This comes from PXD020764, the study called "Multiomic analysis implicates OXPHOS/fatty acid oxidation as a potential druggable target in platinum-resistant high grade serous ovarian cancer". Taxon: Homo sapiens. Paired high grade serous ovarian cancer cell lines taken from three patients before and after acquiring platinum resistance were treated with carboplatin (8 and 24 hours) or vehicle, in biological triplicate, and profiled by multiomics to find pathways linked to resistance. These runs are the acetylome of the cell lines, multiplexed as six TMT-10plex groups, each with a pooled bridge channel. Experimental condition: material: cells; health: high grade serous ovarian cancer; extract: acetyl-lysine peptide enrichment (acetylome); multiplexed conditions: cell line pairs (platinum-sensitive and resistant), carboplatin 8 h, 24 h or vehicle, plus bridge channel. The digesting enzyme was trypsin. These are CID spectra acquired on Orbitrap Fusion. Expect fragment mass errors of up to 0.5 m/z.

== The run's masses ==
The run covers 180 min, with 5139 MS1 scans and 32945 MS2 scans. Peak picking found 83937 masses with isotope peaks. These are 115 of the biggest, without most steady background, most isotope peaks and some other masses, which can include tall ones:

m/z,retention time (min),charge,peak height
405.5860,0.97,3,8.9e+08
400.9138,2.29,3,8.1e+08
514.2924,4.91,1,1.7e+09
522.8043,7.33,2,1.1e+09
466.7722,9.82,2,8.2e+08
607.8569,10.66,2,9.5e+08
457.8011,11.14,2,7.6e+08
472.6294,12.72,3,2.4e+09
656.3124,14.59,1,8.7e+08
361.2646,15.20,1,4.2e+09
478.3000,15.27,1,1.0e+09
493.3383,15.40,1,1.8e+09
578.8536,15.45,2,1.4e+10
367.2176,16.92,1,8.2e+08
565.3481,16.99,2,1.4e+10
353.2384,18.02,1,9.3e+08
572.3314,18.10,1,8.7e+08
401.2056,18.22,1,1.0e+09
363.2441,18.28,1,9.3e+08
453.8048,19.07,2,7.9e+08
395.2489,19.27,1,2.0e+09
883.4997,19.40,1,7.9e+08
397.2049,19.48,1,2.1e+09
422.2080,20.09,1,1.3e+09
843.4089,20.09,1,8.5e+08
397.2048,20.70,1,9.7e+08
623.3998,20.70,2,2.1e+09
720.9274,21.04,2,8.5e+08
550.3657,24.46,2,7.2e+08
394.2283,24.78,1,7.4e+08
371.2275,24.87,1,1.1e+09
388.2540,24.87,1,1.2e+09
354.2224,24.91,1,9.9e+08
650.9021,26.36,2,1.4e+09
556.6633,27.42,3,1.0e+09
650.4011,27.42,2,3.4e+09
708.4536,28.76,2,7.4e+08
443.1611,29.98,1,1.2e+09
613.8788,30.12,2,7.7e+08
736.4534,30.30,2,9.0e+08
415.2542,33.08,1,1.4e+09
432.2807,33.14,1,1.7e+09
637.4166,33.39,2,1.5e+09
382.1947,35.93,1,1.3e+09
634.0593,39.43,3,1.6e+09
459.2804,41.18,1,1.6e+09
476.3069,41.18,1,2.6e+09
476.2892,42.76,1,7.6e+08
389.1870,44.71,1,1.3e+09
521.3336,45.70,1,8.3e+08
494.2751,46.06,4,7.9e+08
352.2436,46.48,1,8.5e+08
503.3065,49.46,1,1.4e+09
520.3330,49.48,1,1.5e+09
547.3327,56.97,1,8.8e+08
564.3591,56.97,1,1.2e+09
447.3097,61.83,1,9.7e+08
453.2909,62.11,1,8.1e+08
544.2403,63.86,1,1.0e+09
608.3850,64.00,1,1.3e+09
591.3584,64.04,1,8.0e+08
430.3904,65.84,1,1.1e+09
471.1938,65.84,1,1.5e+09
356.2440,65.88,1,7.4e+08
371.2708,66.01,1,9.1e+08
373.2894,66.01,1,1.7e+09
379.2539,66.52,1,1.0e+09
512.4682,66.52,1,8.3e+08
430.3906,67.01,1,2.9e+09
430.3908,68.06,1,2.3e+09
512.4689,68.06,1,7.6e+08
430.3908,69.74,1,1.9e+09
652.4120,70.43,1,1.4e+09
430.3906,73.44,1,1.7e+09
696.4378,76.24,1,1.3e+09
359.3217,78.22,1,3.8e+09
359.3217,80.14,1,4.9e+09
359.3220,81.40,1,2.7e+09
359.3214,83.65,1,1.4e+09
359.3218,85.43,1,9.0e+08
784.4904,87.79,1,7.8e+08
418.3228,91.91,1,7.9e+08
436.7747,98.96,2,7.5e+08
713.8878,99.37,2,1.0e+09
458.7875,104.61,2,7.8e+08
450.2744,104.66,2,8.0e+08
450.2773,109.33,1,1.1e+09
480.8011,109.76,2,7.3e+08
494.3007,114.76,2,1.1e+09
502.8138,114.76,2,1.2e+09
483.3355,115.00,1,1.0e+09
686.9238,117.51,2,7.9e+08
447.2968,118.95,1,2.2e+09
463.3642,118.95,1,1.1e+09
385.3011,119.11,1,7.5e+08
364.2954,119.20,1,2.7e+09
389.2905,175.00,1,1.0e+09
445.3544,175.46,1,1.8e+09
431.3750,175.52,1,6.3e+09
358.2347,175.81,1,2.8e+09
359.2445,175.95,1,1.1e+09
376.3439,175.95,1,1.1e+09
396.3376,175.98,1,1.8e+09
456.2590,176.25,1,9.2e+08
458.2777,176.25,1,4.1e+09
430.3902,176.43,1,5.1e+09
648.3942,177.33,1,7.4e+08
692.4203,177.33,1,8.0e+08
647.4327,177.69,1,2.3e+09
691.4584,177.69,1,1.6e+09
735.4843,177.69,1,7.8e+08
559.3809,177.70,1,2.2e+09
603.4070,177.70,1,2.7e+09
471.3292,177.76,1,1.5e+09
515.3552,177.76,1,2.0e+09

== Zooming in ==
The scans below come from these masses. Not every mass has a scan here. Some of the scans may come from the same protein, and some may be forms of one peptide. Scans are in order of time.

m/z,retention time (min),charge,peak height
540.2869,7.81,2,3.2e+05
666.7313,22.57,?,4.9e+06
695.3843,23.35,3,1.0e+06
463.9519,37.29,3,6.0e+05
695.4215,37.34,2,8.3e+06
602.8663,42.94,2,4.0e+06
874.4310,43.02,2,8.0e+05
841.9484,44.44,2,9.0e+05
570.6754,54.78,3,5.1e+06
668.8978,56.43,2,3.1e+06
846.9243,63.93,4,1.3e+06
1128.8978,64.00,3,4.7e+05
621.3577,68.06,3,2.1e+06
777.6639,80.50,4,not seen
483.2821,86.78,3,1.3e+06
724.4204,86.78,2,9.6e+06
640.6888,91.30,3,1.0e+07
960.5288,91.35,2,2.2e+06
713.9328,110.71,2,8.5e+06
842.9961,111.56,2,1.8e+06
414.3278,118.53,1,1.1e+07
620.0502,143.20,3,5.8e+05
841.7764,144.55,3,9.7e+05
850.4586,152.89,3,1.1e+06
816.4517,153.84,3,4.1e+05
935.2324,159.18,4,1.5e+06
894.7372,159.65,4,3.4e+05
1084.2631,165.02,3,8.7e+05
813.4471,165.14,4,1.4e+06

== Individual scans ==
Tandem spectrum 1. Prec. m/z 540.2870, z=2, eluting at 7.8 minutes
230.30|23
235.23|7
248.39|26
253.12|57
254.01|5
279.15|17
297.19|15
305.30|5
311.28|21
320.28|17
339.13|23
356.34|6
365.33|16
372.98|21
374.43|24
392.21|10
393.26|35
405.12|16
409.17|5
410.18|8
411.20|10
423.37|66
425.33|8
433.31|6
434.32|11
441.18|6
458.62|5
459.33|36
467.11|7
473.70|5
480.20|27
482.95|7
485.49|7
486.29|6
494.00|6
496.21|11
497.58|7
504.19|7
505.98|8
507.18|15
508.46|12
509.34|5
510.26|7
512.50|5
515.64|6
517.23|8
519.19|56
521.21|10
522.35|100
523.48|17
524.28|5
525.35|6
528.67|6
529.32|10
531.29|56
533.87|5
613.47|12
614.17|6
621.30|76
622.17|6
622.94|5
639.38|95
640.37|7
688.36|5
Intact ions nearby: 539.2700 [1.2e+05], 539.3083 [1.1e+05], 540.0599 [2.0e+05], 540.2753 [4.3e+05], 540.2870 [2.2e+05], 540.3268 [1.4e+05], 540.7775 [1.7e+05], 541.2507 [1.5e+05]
Peak labels: none
Putative peptide: no confident match

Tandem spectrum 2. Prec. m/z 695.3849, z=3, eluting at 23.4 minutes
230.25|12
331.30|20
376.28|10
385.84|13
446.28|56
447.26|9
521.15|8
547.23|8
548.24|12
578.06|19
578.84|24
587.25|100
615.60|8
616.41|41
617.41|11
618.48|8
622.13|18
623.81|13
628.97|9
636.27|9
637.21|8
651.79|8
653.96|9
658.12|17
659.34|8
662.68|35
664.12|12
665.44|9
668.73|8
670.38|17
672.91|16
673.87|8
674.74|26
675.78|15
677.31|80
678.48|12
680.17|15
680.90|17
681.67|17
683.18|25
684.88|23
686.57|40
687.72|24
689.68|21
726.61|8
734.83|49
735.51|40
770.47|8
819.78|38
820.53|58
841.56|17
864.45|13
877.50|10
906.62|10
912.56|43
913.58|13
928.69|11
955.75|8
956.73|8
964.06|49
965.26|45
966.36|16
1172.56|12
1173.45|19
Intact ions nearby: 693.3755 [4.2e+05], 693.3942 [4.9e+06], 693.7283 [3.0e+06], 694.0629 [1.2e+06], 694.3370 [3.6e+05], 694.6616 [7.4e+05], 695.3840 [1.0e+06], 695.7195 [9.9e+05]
Peak labels: 376.28 y1, 1172.56 y8, 587.25 y8++, 658.12 y10++, 686.57 y11++, 734.83 y12++, 819.78 y13++, 547.23 y13+++, 877.50 y14++, 331.30 b1, 446.28 b2, 616.41 b3, 770.47 b5, 841.56 b6, 912.56 b7, 578.06 y8-H2O++, 689.68 p-H2O+++, 447.26 b2 isotope, 617.41 b3 isotope, 913.58 b7 isotope
Putative peptide: (tmt)-TDK(ac)PGAAPPSTEERK(tmt), near certain

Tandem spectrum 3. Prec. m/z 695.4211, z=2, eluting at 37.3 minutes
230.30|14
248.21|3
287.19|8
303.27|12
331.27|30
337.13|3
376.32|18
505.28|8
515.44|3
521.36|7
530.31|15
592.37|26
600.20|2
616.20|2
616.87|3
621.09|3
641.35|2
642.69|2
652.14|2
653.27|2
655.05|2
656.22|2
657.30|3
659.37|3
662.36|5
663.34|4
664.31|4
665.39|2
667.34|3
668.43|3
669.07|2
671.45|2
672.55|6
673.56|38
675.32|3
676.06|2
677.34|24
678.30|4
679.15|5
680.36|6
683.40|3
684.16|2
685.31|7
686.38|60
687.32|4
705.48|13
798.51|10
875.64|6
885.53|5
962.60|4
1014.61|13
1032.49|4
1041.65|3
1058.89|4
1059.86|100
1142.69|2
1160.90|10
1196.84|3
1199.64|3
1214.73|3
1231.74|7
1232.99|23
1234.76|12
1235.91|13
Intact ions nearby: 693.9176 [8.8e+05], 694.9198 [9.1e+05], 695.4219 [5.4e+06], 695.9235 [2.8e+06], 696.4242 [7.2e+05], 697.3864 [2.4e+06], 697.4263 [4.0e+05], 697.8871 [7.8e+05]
Peak labels: 376.32 y1, 505.28 y2, 592.37 y3, 705.48 y4, 875.64 y5, 962.60 y6, 1059.86 y7, 530.31 y7++, 331.27 b1, 515.44 b3, 685.31 b4, 798.51 b5, 885.53 b6, 1014.61 b7, 1041.65 y7-H2O, 667.34 b4-H2O, 668.43 b4-NH3, 303.27 a1, 686.38 p-H2O++
Putative peptide: (tmt)-TPSK(ac)LSEK(tmt), near certain

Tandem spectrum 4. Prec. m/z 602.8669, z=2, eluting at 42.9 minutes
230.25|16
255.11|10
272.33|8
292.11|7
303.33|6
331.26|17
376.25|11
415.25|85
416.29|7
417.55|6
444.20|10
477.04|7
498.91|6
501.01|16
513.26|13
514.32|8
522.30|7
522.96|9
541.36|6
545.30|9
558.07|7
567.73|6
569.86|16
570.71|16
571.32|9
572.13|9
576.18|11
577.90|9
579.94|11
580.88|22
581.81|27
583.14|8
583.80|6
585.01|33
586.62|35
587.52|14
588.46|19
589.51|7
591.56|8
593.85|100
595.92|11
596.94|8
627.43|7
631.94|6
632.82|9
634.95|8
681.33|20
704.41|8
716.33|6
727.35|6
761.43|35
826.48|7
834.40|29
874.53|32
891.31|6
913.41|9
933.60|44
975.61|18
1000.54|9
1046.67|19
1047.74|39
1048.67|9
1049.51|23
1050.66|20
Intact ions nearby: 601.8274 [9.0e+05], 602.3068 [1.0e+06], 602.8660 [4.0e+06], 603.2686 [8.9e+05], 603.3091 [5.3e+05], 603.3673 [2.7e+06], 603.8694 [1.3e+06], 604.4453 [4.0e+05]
Peak labels: 541.36 y4, 704.41 y5, 761.43 y6, 874.53 y7, 331.26 b1, 444.20 b2, 834.40 b5, 933.60 b6, 255.11 y2-NH3, 303.33 a1, 593.85 p-H2O++
Putative peptide: (tmt)-TIGYK(ac)VPR, near certain

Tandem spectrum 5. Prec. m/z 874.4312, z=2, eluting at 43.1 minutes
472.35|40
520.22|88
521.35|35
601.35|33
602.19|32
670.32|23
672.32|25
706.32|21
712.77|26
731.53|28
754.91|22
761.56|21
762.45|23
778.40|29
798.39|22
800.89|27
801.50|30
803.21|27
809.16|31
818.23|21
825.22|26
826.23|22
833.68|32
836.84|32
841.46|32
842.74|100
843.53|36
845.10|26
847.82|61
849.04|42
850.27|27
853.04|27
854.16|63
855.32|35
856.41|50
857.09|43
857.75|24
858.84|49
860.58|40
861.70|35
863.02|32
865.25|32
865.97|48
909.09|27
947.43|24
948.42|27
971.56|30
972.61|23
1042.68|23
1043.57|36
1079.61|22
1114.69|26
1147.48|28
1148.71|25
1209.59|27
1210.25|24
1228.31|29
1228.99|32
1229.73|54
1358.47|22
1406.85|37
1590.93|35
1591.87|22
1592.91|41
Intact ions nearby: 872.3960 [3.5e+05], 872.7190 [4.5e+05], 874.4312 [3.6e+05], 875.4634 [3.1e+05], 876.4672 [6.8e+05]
Peak labels: 520.22 y4, 706.32 y6, 947.43 y8, 1147.48 y10, 472.35 b2, 601.35 b3, 672.32 b4, 801.50 b5, 971.56 b6, 1042.68 b7, 865.25 p-H2O++, 521.35 y4 isotope, 972.61 b6 isotope
Putative peptide: (tmt)-LEEAEK(ac)AADESER, near certain

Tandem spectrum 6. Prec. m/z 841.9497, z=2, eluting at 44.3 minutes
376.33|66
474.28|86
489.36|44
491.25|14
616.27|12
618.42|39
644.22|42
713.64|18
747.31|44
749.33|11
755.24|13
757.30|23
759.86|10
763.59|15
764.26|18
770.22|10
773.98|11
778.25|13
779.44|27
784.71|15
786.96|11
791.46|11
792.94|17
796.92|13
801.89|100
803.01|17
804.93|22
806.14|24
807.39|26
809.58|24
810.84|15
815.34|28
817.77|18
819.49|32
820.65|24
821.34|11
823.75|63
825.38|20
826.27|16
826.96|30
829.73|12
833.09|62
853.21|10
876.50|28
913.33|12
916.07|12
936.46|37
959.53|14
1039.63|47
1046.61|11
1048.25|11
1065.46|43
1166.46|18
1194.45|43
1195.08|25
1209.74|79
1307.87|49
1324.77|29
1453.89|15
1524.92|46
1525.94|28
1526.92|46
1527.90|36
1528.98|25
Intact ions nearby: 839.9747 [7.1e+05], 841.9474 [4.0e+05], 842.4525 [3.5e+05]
Peak labels: 376.33 y1, 489.36 y2, 618.42 y3, 747.31 y4, 876.50 y5, 1039.63 y6, 1209.74 y7, 1324.77 y8, 474.28 b2, 644.22 b3, 807.39 b4, 936.46 b5, 1065.46 b6, 1194.45 b7, 616.27 a3, 779.44 a4, 833.09 p-H2O++
Putative peptide: (tmt)-EDK(ac)YEEEIK(tmt), near certain

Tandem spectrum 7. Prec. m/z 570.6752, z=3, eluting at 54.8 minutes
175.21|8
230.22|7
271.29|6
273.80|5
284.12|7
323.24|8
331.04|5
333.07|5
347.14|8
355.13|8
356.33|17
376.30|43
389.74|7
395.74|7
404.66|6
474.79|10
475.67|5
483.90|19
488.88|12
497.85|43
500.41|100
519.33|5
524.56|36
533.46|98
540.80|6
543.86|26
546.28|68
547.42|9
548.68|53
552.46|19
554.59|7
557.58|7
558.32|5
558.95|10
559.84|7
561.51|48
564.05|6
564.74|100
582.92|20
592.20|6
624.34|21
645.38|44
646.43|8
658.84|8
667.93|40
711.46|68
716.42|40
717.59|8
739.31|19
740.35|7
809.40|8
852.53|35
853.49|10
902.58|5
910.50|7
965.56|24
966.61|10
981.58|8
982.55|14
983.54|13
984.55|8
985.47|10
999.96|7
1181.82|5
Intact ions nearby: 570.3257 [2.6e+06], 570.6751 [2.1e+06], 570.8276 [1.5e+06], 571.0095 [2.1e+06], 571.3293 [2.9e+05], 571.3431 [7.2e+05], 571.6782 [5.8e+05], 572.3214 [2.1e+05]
Peak labels: 376.30 y1, 546.28 y2, 273.80 y2++, 645.38 y3, 323.24 y3++, 716.42 y4, 902.58 y5, 500.41 y6++, 543.86 y7++, 624.34 b4, 711.46 b5, 356.33 b5++, 404.66 b6++, 497.85 b7++, 533.46 b8++, 582.92 b9++, 667.93 b10++, 982.55 y6-NH3, 347.14 b5-H2O++, 395.74 b6-H2O++, 488.88 b7-H2O++, 658.84 b10-H2O++, 564.74 p-H2O+++, 547.42 y2 isotope, 646.43 y3 isotope, 717.59 y4 isotope
Putative peptide: (tmt)-GLSHSPWAVK(ac)K(tmt), near certain

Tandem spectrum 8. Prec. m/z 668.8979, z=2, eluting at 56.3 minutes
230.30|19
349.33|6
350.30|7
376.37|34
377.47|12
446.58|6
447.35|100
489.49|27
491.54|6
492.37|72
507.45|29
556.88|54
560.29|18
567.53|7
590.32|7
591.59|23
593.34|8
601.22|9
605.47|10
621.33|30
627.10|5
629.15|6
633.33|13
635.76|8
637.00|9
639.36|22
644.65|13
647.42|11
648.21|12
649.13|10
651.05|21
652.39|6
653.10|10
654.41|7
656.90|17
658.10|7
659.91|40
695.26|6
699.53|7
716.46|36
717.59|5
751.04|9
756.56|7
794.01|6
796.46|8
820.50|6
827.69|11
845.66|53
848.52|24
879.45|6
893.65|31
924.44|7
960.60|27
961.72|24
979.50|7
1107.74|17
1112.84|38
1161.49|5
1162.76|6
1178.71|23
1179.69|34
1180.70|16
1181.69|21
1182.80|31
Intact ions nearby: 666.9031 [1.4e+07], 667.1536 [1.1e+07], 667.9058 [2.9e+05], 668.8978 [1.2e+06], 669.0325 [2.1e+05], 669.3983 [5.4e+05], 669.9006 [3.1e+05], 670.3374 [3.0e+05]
Peak labels: 376.37 y1, 489.49 y2, 716.46 y4, 845.66 y5, 960.60 y6, 492.37 b2, 621.33 b3, 848.52 b5, 699.53 y4-NH3, 827.69 y5-H2O, 349.33 a1, 593.34 a3, 820.50 a5, 659.91 p-H2O++, 717.59 y4 isotope
Putative peptide: (tmt)-FDEGK(ac)LK(tmt), near certain

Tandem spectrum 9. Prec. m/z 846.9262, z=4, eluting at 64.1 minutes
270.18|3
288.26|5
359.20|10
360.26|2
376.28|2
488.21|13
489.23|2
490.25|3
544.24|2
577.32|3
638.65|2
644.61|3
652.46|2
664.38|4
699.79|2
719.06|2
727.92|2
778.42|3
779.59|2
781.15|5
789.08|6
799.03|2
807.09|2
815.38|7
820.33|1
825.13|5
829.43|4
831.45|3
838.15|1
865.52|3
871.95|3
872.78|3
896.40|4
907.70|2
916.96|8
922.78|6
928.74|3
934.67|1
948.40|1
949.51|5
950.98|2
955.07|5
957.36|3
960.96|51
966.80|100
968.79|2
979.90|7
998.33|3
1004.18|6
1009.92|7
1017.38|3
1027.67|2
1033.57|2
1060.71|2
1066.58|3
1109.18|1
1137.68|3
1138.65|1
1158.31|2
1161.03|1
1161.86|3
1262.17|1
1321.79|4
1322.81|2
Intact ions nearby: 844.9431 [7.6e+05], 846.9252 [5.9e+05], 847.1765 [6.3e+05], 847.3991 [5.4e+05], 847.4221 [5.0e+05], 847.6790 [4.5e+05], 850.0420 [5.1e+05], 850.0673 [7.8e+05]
Peak labels: 376.28 y1, 577.32 y3, 778.42 y5, 865.52 y6, 1066.58 y9, 1137.68 y10, 789.08 y15++, 1158.31 y22++, 288.26 b3, 359.20 b4, 488.21 b5, 270.18 b3-H2O, 960.96 y28-H2O+++ or y28-NH3+++, 360.26 b4 isotope, 489.23 b5 isotope, 779.59 y5 isotope, 1138.65 y10 isotope
Putative peptide: (ac)-SSAAEPPPPPPPESAPSK(ac)PAASIASGGSNSSNK(tmt), near certain

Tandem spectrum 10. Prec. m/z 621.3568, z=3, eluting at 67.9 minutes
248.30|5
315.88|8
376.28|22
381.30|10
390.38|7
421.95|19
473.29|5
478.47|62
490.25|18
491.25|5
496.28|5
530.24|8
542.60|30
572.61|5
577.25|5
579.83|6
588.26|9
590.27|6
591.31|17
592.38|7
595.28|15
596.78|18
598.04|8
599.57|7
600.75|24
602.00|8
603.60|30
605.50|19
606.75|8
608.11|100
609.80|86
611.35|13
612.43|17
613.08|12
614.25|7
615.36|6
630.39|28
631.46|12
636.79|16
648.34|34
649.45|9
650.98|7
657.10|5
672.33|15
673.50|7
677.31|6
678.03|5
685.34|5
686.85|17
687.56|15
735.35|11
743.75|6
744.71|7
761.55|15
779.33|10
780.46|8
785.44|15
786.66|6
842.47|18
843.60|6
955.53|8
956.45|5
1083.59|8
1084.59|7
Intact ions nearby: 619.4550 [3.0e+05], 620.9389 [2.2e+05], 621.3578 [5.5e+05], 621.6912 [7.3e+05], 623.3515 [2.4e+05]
Peak labels: 376.28 y1, 490.25 y2, 591.31 y3, 648.34 y4, 779.33 y5, 672.33 b5, 785.44 b6, 842.47 b7, 421.95 b7++, 955.53 b8, 478.47 b8++, 1083.59 b9, 542.60 b9++, 608.11 b10++, 686.85 b12++, 473.29 y2-NH3, 630.39 y4-H2O, 530.24 y8-H2O++, 491.25 y2 isotope, 592.38 y3 isotope, 631.46 y4-H2O isotope, 649.45 y4 isotope, 673.50 b5 isotope, 843.60 b7 isotope, 956.45 b8 isotope, 1084.59 b9 isotope
Putative peptide: (tmt)-AGQSVIGLQMGTNK(tmt), near certain

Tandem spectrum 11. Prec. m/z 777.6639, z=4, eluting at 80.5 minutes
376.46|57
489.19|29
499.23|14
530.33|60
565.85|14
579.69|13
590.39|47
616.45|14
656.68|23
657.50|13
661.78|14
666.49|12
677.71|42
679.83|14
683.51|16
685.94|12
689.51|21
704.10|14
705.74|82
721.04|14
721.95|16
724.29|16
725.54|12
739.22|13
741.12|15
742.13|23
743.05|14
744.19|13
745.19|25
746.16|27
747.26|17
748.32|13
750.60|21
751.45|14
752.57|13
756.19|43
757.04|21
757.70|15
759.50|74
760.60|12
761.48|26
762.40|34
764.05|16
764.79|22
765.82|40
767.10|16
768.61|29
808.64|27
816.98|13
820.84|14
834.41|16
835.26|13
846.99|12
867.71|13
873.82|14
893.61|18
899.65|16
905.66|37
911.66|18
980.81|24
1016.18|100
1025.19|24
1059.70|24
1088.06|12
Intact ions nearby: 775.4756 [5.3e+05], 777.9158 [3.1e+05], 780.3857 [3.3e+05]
Peak labels: 376.46 y1, 590.39 y3, 689.51 y4, 905.66 y6, 1059.70 y8, 530.33 y8++, 808.64 b13++, 1025.19 b18++, 1016.18 b18-H2O++, 616.45 y10++ or a4
Putative peptide: (tmt)-LTAEATGK(ac)DLSQESSSTAPGSEVTIK(tmt), near certain

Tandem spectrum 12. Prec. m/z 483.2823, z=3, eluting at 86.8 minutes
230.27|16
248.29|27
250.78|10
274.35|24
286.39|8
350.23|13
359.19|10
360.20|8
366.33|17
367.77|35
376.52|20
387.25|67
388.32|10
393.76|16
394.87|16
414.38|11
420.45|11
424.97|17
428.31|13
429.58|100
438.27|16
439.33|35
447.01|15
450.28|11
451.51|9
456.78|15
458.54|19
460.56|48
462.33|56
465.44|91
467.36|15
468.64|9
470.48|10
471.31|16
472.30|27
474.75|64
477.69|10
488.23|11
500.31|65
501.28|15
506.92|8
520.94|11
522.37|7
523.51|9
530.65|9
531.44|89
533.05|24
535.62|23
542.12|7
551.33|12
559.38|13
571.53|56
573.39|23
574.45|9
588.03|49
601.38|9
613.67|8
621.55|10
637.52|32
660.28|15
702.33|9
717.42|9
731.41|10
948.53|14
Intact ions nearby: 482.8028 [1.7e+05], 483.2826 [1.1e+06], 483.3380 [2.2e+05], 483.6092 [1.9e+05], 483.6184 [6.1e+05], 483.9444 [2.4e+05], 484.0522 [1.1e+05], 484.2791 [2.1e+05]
Peak labels: 274.35 y2, 387.25 y3, 500.31 y4, 571.53 y5, 286.39 y5++, 731.41 y6, 366.33 y6++, 438.27 y8++, 460.56 b2, 573.39 b3, 717.42 b5, 359.19 b5++, 439.33 b6++, 948.53 b7, 474.75 b7++, 531.44 b8++, 588.03 b9++, 637.52 b10++, 522.37 b8-H2O++, 477.69 p-H2O+++, 388.32 y3 isotope, 501.28 y4 isotope, 574.45 b3 isotope
Putative peptide: (tmt)-MVLSGC(cam)AIIVR, near certain

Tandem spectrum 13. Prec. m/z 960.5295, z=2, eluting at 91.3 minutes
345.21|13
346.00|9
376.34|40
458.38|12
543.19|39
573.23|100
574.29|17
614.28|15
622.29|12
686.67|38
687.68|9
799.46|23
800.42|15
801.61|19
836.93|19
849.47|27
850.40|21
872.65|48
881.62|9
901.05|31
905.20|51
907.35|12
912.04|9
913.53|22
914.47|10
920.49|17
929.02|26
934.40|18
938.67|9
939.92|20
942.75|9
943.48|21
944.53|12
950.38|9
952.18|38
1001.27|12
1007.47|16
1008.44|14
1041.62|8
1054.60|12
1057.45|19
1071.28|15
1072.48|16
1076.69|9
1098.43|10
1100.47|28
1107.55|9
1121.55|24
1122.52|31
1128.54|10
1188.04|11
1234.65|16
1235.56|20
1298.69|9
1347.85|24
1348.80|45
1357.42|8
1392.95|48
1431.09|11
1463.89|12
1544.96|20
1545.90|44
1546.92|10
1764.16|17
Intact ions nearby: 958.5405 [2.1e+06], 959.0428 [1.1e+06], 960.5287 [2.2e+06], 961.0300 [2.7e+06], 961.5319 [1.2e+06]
Peak labels: 376.34 y1, 622.29 y3, 849.47 y5, 920.49 y6, 1007.47 y7, 1121.55 y8, 1234.65 y9, 1347.85 y10, 345.21 b1, 458.38 b2, 573.23 b3, 686.67 b4, 799.46 b5, 913.53 b6, 1128.54 b9, 1298.69 b10, 1544.96 b12, 1054.60 b8-NH3, 574.29 b3 isotope, 687.68 b4 isotope, 800.42 b5 isotope, 914.47 b6 isotope
Putative peptide: (tmt)-DIDILNSAGK(ac)MDK(tmt), near certain

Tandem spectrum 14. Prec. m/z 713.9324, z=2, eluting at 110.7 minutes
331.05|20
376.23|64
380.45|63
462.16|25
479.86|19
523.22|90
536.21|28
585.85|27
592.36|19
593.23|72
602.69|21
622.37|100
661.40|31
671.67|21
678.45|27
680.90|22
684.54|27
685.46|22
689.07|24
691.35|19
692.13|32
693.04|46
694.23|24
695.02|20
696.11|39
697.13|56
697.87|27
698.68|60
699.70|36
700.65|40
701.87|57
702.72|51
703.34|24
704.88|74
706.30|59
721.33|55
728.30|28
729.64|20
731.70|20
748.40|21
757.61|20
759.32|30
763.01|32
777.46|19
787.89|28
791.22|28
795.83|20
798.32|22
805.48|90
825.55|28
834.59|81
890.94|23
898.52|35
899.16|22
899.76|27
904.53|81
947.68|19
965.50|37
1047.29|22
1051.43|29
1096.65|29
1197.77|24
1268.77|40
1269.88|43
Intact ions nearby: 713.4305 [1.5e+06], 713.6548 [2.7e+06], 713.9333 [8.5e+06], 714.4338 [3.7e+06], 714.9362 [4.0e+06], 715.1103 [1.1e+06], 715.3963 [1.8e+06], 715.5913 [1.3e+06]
Peak labels: 376.23 y1, 523.22 y2, 622.37 y3, 721.33 y4, 834.59 y5, 965.50 y6, 1096.65 y7, 331.05 b1, 462.16 b2, 593.23 b3, 706.30 b4, 805.48 b5, 904.53 b6, 1051.43 b7, 704.88 p-H2O++
Putative peptide: (tmt)-TMMLVVFK(tmt), near certain

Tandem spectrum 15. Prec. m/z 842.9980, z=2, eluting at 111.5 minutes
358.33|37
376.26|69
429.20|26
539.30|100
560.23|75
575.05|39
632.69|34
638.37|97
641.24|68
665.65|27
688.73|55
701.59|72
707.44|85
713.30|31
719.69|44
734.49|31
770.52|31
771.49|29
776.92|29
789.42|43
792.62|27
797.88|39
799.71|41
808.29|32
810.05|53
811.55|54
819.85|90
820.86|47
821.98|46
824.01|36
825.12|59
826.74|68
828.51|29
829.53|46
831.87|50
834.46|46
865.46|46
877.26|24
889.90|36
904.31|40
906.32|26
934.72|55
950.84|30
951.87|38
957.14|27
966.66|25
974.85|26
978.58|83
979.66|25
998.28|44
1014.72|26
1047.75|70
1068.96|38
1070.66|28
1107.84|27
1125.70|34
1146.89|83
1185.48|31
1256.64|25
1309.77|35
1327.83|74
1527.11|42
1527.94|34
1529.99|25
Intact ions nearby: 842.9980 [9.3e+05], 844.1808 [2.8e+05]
Peak labels: 376.26 y1, 539.30 y2, 638.37 y3, 865.46 y5, 978.58 y6, 1125.70 y7, 1256.64 y8, 1327.83 y9, 358.33 b1, 429.20 b2, 560.23 b3, 707.44 b4, 934.72 b6, 1047.75 b7, 1309.77 b9, 834.46 p-H2O++, 979.66 y6 isotope
Putative peptide: (tmt)-QAMFLNLVYK(tmt), near certain

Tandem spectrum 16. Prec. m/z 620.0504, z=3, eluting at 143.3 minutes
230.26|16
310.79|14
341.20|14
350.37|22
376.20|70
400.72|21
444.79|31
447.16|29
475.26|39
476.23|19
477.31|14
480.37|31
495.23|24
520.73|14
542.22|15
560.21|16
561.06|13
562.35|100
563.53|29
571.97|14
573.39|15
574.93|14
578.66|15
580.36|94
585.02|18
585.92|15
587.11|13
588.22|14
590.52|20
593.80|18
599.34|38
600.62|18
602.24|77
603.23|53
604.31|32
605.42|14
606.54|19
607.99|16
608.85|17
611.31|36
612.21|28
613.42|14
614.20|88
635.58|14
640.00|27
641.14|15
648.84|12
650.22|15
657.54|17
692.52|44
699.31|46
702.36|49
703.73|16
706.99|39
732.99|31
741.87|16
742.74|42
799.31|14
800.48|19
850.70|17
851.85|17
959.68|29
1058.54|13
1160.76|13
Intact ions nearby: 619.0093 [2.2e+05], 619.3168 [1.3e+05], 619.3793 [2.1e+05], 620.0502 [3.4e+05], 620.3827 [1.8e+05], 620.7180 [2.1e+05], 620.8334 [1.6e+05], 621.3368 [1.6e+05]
Peak labels: 376.20 y1, 475.26 y2, 562.35 y3, 699.31 y4, 350.37 y4++, 800.48 y5, 400.72 y5++, 578.66 y8++, 635.58 y9++, 702.36 b4, 480.37 b6++, 1058.54 b7, 580.36 b8++, 648.84 b9++, 692.52 b10++, 741.87 b11++, 520.73 b7-H2O++, 640.00 b9-H2O++, 732.99 b11-H2O++, 614.20 p-H2O+++, 563.53 y3 isotope
Putative peptide: (tmt)-VFLIWAVTHSVK(tmt), near certain

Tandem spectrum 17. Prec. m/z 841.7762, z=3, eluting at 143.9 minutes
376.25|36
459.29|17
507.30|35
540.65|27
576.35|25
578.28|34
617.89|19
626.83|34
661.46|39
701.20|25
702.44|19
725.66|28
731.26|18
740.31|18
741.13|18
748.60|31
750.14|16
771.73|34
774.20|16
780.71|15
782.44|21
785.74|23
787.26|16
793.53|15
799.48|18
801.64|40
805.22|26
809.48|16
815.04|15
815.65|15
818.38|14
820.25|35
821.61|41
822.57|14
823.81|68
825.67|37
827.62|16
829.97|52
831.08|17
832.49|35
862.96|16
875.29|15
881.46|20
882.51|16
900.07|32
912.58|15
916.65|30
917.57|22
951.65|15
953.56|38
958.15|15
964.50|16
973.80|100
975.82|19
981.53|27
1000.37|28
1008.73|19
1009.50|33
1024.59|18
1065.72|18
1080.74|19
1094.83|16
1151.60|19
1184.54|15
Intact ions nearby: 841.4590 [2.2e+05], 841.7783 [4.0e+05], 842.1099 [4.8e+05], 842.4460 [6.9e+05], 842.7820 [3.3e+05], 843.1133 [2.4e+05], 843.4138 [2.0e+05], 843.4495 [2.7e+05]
Peak labels: 376.25 y1, 507.30 y2, 578.28 y3, 953.56 y6, 1024.59 y7, 1184.54 y8, 459.29 b3, 1080.74 b8, 1151.60 b9, 576.35 b9++, 626.83 b10++, 900.07 b15++, 973.80 b16++, 1009.50 b17++, 661.46 b11-H2O++, 1065.72 b18-H2O++
Putative peptide: (tmt)-AASVFVLYATSC(cam)ANNFAMK(tmt), near certain

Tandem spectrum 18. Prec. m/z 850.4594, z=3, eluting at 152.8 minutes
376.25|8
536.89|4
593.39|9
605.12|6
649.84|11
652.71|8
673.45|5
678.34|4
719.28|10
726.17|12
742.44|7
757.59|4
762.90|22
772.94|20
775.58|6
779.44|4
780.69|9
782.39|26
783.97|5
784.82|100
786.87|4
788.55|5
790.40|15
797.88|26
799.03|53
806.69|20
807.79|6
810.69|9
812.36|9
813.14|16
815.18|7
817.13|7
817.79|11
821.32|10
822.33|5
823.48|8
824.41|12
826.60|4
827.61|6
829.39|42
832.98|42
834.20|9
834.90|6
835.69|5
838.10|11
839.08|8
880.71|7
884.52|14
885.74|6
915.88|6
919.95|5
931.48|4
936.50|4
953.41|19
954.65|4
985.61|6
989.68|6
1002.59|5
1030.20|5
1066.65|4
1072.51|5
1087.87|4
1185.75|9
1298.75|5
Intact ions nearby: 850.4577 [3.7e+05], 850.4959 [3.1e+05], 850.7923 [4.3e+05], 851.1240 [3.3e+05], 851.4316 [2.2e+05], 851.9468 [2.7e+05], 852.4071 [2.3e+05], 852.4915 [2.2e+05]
Peak labels: 376.25 y1, 719.28 y4, 790.40 y5, 953.41 y6, 829.39 b6, 1072.51 b8, 593.39 b9++, 1298.75 b10, 649.84 b10++, 678.34 b11++, 742.44 b12++, 799.03 b13++, 1030.20 b17++, 936.50 y6-NH3, 812.36 b6-NH3
Putative peptide: (tmt)-GLWGGEGWILGQIYANNDK(tmt), near certain

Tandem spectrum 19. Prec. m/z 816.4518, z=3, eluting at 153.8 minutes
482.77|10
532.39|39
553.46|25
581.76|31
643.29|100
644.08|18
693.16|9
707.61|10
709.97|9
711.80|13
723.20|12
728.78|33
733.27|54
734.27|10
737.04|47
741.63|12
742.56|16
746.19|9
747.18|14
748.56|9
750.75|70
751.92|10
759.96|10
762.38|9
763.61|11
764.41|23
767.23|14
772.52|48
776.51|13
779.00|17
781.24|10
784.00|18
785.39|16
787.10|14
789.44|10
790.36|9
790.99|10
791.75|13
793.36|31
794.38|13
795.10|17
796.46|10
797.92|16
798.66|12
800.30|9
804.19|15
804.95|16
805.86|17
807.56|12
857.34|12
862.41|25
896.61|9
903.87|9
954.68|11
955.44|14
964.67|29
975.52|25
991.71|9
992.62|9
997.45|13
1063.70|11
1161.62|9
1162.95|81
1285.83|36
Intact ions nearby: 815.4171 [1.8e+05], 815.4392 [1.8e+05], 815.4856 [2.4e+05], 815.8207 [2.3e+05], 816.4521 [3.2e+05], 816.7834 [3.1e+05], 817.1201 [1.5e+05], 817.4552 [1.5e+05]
Peak labels: 733.27 y7, 862.41 y8, 975.52 y9, 1285.83 y12, 643.29 y12++, 693.16 y13++, 742.56 y14++, 964.67 b6, 1063.70 b7, 1162.95 b8, 737.04 b11++, 793.36 b12++, 532.39 b7++ or y5-NH3, 734.27 y7 isotope
Putative peptide: (tmt)-TLYVEEVVPNVIEPSFGLGR, very likely

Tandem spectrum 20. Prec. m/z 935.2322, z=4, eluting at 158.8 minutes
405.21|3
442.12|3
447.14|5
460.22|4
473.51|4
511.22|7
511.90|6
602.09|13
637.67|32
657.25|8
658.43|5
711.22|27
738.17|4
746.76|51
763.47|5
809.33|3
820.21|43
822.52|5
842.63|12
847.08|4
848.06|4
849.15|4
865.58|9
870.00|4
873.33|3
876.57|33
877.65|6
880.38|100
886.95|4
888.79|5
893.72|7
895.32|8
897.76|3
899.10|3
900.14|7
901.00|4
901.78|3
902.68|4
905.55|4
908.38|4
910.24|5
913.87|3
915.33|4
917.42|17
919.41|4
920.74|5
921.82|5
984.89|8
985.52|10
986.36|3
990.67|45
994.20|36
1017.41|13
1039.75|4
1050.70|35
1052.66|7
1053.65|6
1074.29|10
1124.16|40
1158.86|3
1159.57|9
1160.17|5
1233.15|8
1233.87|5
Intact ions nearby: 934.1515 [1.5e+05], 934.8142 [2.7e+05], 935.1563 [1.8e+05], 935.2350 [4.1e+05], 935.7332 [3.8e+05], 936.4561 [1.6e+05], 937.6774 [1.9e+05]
Peak labels: 460.22 y4, 880.38 y16++, 994.20 y18++, 1050.70 y19++, 1124.16 y20++, 1159.57 y21++, 1233.15 y22++, 1039.75 b8, 602.09 b9++, 711.22 b11++, 820.21 b13++, 876.57 b14++, 842.63 y8-H2O
Putative peptide: (tmt)-VLPAQATEYAFAFIQVPQ(deam)DDDARTDAVDSVVR, long shot or (tmt)-VLPAQATEYAFAFIQ(deam)VPQDDDARTDAVDSVVR, long shot or (tmt)-VLPAQATEYAFAFIQVPQDDDARTDAVDSVVR picked at isotope +1, long shot

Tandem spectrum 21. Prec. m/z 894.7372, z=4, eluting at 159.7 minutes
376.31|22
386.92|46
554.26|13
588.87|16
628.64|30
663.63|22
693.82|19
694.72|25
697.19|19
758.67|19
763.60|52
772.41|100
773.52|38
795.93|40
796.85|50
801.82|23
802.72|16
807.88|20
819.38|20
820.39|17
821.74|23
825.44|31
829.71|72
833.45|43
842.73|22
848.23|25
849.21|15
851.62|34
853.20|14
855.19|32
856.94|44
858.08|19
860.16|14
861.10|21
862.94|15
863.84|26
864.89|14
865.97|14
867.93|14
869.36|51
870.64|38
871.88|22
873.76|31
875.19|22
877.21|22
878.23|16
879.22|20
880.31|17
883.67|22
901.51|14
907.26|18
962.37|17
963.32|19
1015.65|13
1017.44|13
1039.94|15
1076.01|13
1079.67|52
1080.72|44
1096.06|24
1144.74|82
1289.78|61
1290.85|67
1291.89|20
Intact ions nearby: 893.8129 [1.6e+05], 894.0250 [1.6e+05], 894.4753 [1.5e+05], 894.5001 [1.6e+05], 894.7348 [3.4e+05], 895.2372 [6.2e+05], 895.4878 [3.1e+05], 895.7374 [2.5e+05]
Peak labels: 376.31 y1, 772.41 y4, 386.92 y4++, 901.51 y5, 663.63 y9++, 795.93 y12++, 1096.06 y17++, 833.45 y20+++, 869.36 b5, 1079.67 b7, 1289.78 b9, 773.52 y4 isotope, 1080.72 b7 isotope
Putative peptide: (tmt)-AYYLEPLPLPPEDEEPPAPTLLEPEK(ac)K(tmt), very likely

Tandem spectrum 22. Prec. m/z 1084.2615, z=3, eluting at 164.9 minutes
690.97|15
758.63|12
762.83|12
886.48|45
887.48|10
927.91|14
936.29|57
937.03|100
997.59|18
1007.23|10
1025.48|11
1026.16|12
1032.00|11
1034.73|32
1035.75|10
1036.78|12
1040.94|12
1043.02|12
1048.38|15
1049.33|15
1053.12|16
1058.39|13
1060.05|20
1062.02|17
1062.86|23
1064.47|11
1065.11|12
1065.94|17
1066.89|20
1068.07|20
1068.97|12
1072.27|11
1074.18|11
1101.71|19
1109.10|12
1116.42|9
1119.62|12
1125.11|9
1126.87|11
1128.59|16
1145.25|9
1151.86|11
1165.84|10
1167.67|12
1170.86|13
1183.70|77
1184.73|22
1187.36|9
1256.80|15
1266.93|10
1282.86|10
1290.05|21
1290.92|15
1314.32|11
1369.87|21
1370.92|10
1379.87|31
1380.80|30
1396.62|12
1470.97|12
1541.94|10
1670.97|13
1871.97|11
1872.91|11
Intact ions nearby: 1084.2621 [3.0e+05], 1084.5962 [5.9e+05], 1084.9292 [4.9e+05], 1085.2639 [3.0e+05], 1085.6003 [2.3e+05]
Peak labels: 758.63 y6, 886.48 y8, 1183.70 y11, 1282.86 y12, 1379.87 y13, 1062.02 y20++, 997.59 b7, 1128.59 b8, 1256.80 b9, 1369.87 b10, 1470.97 b11, 1541.94 b12, 1670.97 b13, 1871.97 b15, 936.29 b15++, 1034.73 b17++, 1396.62 b24++, 887.48 y8 isotope, 1184.73 y11 isotope, 1370.92 b10 isotope, 1380.80 y13 isotope, 1872.91 b15 isotope
Putative peptide: (tmt)-QAIINDLMQLTAENSPVTPVGAQK(ac)TALR, very likely

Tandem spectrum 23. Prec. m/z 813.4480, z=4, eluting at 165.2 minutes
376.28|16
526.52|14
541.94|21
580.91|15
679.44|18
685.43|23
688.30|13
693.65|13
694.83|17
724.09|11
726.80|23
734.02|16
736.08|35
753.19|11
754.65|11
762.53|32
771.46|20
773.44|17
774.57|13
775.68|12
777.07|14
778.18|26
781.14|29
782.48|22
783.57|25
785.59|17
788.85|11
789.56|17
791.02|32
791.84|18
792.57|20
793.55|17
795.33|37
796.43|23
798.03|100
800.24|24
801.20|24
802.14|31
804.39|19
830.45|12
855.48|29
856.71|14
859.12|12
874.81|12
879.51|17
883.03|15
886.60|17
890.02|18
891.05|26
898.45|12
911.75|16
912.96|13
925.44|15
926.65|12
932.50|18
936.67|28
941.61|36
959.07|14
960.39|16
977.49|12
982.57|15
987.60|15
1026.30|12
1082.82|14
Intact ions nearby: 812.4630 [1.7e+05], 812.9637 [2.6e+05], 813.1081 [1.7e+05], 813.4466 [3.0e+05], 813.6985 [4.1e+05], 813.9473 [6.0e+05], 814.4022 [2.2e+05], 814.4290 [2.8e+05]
Peak labels: 886.60 y8, 1082.82 y10, 734.02 y14++, 791.02 y15++, 855.48 y16++, 891.05 y17++, 941.61 y18++, 736.08 b11++, 936.67 b15++
Putative peptide: (tmt)-QAIINDLMQLTAENSPVTPVGAQK(ac)TALR, very likely

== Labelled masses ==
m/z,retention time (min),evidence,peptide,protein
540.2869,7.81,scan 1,not assigned,-
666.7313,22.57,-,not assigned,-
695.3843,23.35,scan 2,(tmt)-TDK(ac)PGAAPPSTEERK(tmt),MED12
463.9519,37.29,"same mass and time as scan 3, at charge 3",(tmt)-TPSK(ac)LSEK(tmt),PBK
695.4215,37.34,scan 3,(tmt)-TPSK(ac)LSEK(tmt),PBK
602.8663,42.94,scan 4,(tmt)-TIGYK(ac)VPR,SMARCA5 (or a close relative)
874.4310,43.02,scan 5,(tmt)-LEEAEK(ac)AADESER,TPM4 (or a close relative)
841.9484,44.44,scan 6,(tmt)-EDK(ac)YEEEIK(tmt),TPM4 (or a close relative)
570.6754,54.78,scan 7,(tmt)-GLSHSPWAVK(ac)K(tmt),PBK
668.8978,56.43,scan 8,(tmt)-FDEGK(ac)LK(tmt),CNN3
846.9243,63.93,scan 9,(ac)-SSAAEPPPPPPPESAPSK(ac)PAASIASGGSNSSNK(tmt),SMARCA5
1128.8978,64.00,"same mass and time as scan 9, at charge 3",(ac)-SSAAEPPPPPPPESAPSK(ac)PAASIASGGSNSSNK(tmt),SMARCA5
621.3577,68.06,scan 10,(tmt)-AGQSVIGLQMGTNK(tmt),CNN3
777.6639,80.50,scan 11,(tmt)-LTAEATGK(ac)DLSQESSSTAPGSEVTIK(tmt),NCOA2
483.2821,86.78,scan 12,(tmt)-MVLSGC(cam)AIIVR,SND1
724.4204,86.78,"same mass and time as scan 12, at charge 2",(tmt)-MVLSGC(cam)AIIVR,SND1
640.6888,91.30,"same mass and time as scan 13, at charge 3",(tmt)-DIDILNSAGK(ac)MDK(tmt),SMARCA5
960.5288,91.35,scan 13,(tmt)-DIDILNSAGK(ac)MDK(tmt),SMARCA5
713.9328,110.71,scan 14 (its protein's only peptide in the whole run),(tmt)-TMMLVVFK(tmt),STRIP1 (or a close relative) (rests on one peptide)
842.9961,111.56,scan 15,(tmt)-QAMFLNLVYK(tmt),CEBPZ
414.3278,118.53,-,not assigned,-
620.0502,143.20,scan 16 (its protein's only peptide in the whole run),(tmt)-VFLIWAVTHSVK(tmt),HACD2 (rests on one peptide)
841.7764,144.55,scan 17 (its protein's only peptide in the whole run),(tmt)-AASVFVLYATSC(cam)ANNFAMK(tmt),POLE3 (rests on one peptide)
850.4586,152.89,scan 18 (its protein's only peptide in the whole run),(tmt)-GLWGGEGWILGQIYANNDK(tmt),MRPL28 (rests on one peptide)
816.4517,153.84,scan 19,(tmt)-TLYVEEVVPNVIEPSFGLGR,GARS1
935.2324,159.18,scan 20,(tmt)-VLPAQATEYAFAFIQVPQ(deam)DDDARTDAVDSVVR (only a guess),"SND1, if the peptide is right"
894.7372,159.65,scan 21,(tmt)-AYYLEPLPLPPEDEEPPAPTLLEPEK(ac)K(tmt),MED12
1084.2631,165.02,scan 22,(tmt)-QAIINDLMQLTAENSPVTPVGAQK(ac)TALR,NCOA2
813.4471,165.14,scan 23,(tmt)-QAIINDLMQLTAENSPVTPVGAQK(ac)TALR,NCOA2

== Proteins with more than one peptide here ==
- Scans 2 and 21: 2 peptides of Mediator of RNA polymerase II transcription subunit 12 (MED12, Q93074). These scans cover residues 1736-1762 and 1769-1783 of its 2177 residues.
- Scans 3 and 7: 2 peptides of Lymphokine-activated killer T-cell-originated protein kinase (PBK, Q96KB5). These scans cover residues 9-16 and 55-65 of its 322 residues.
- Scans 4, 9 and 13: 3 peptides of SWI/SNF-related matrix-associated actin-dependent regulator of chromatin subfamily A member 5 (SMARCA5, O60264). These scans cover residues 2-34, 431-443 and 795-802 of its 1052 residues. 1 of the peptides could also come from a close relative.
- Scans 5 and 6: 2 peptides of Tropomyosin alpha-4 chain (TPM4, P67936). These scans cover residues 77-89 and 182-190 of its 248 residues. Each could also come from a close relative.
- Scans 8 and 10: 2 peptides of Calponin-3 (CNN3, Q15417). These scans cover residues 152-172 of its 329 residues.
- Scans 11, 22 and 23: 2 peptides of Nuclear receptor coactivator 2 (NCOA2, Q15596). These scans cover residues 706-731 and 837-864 of its 1464 residues.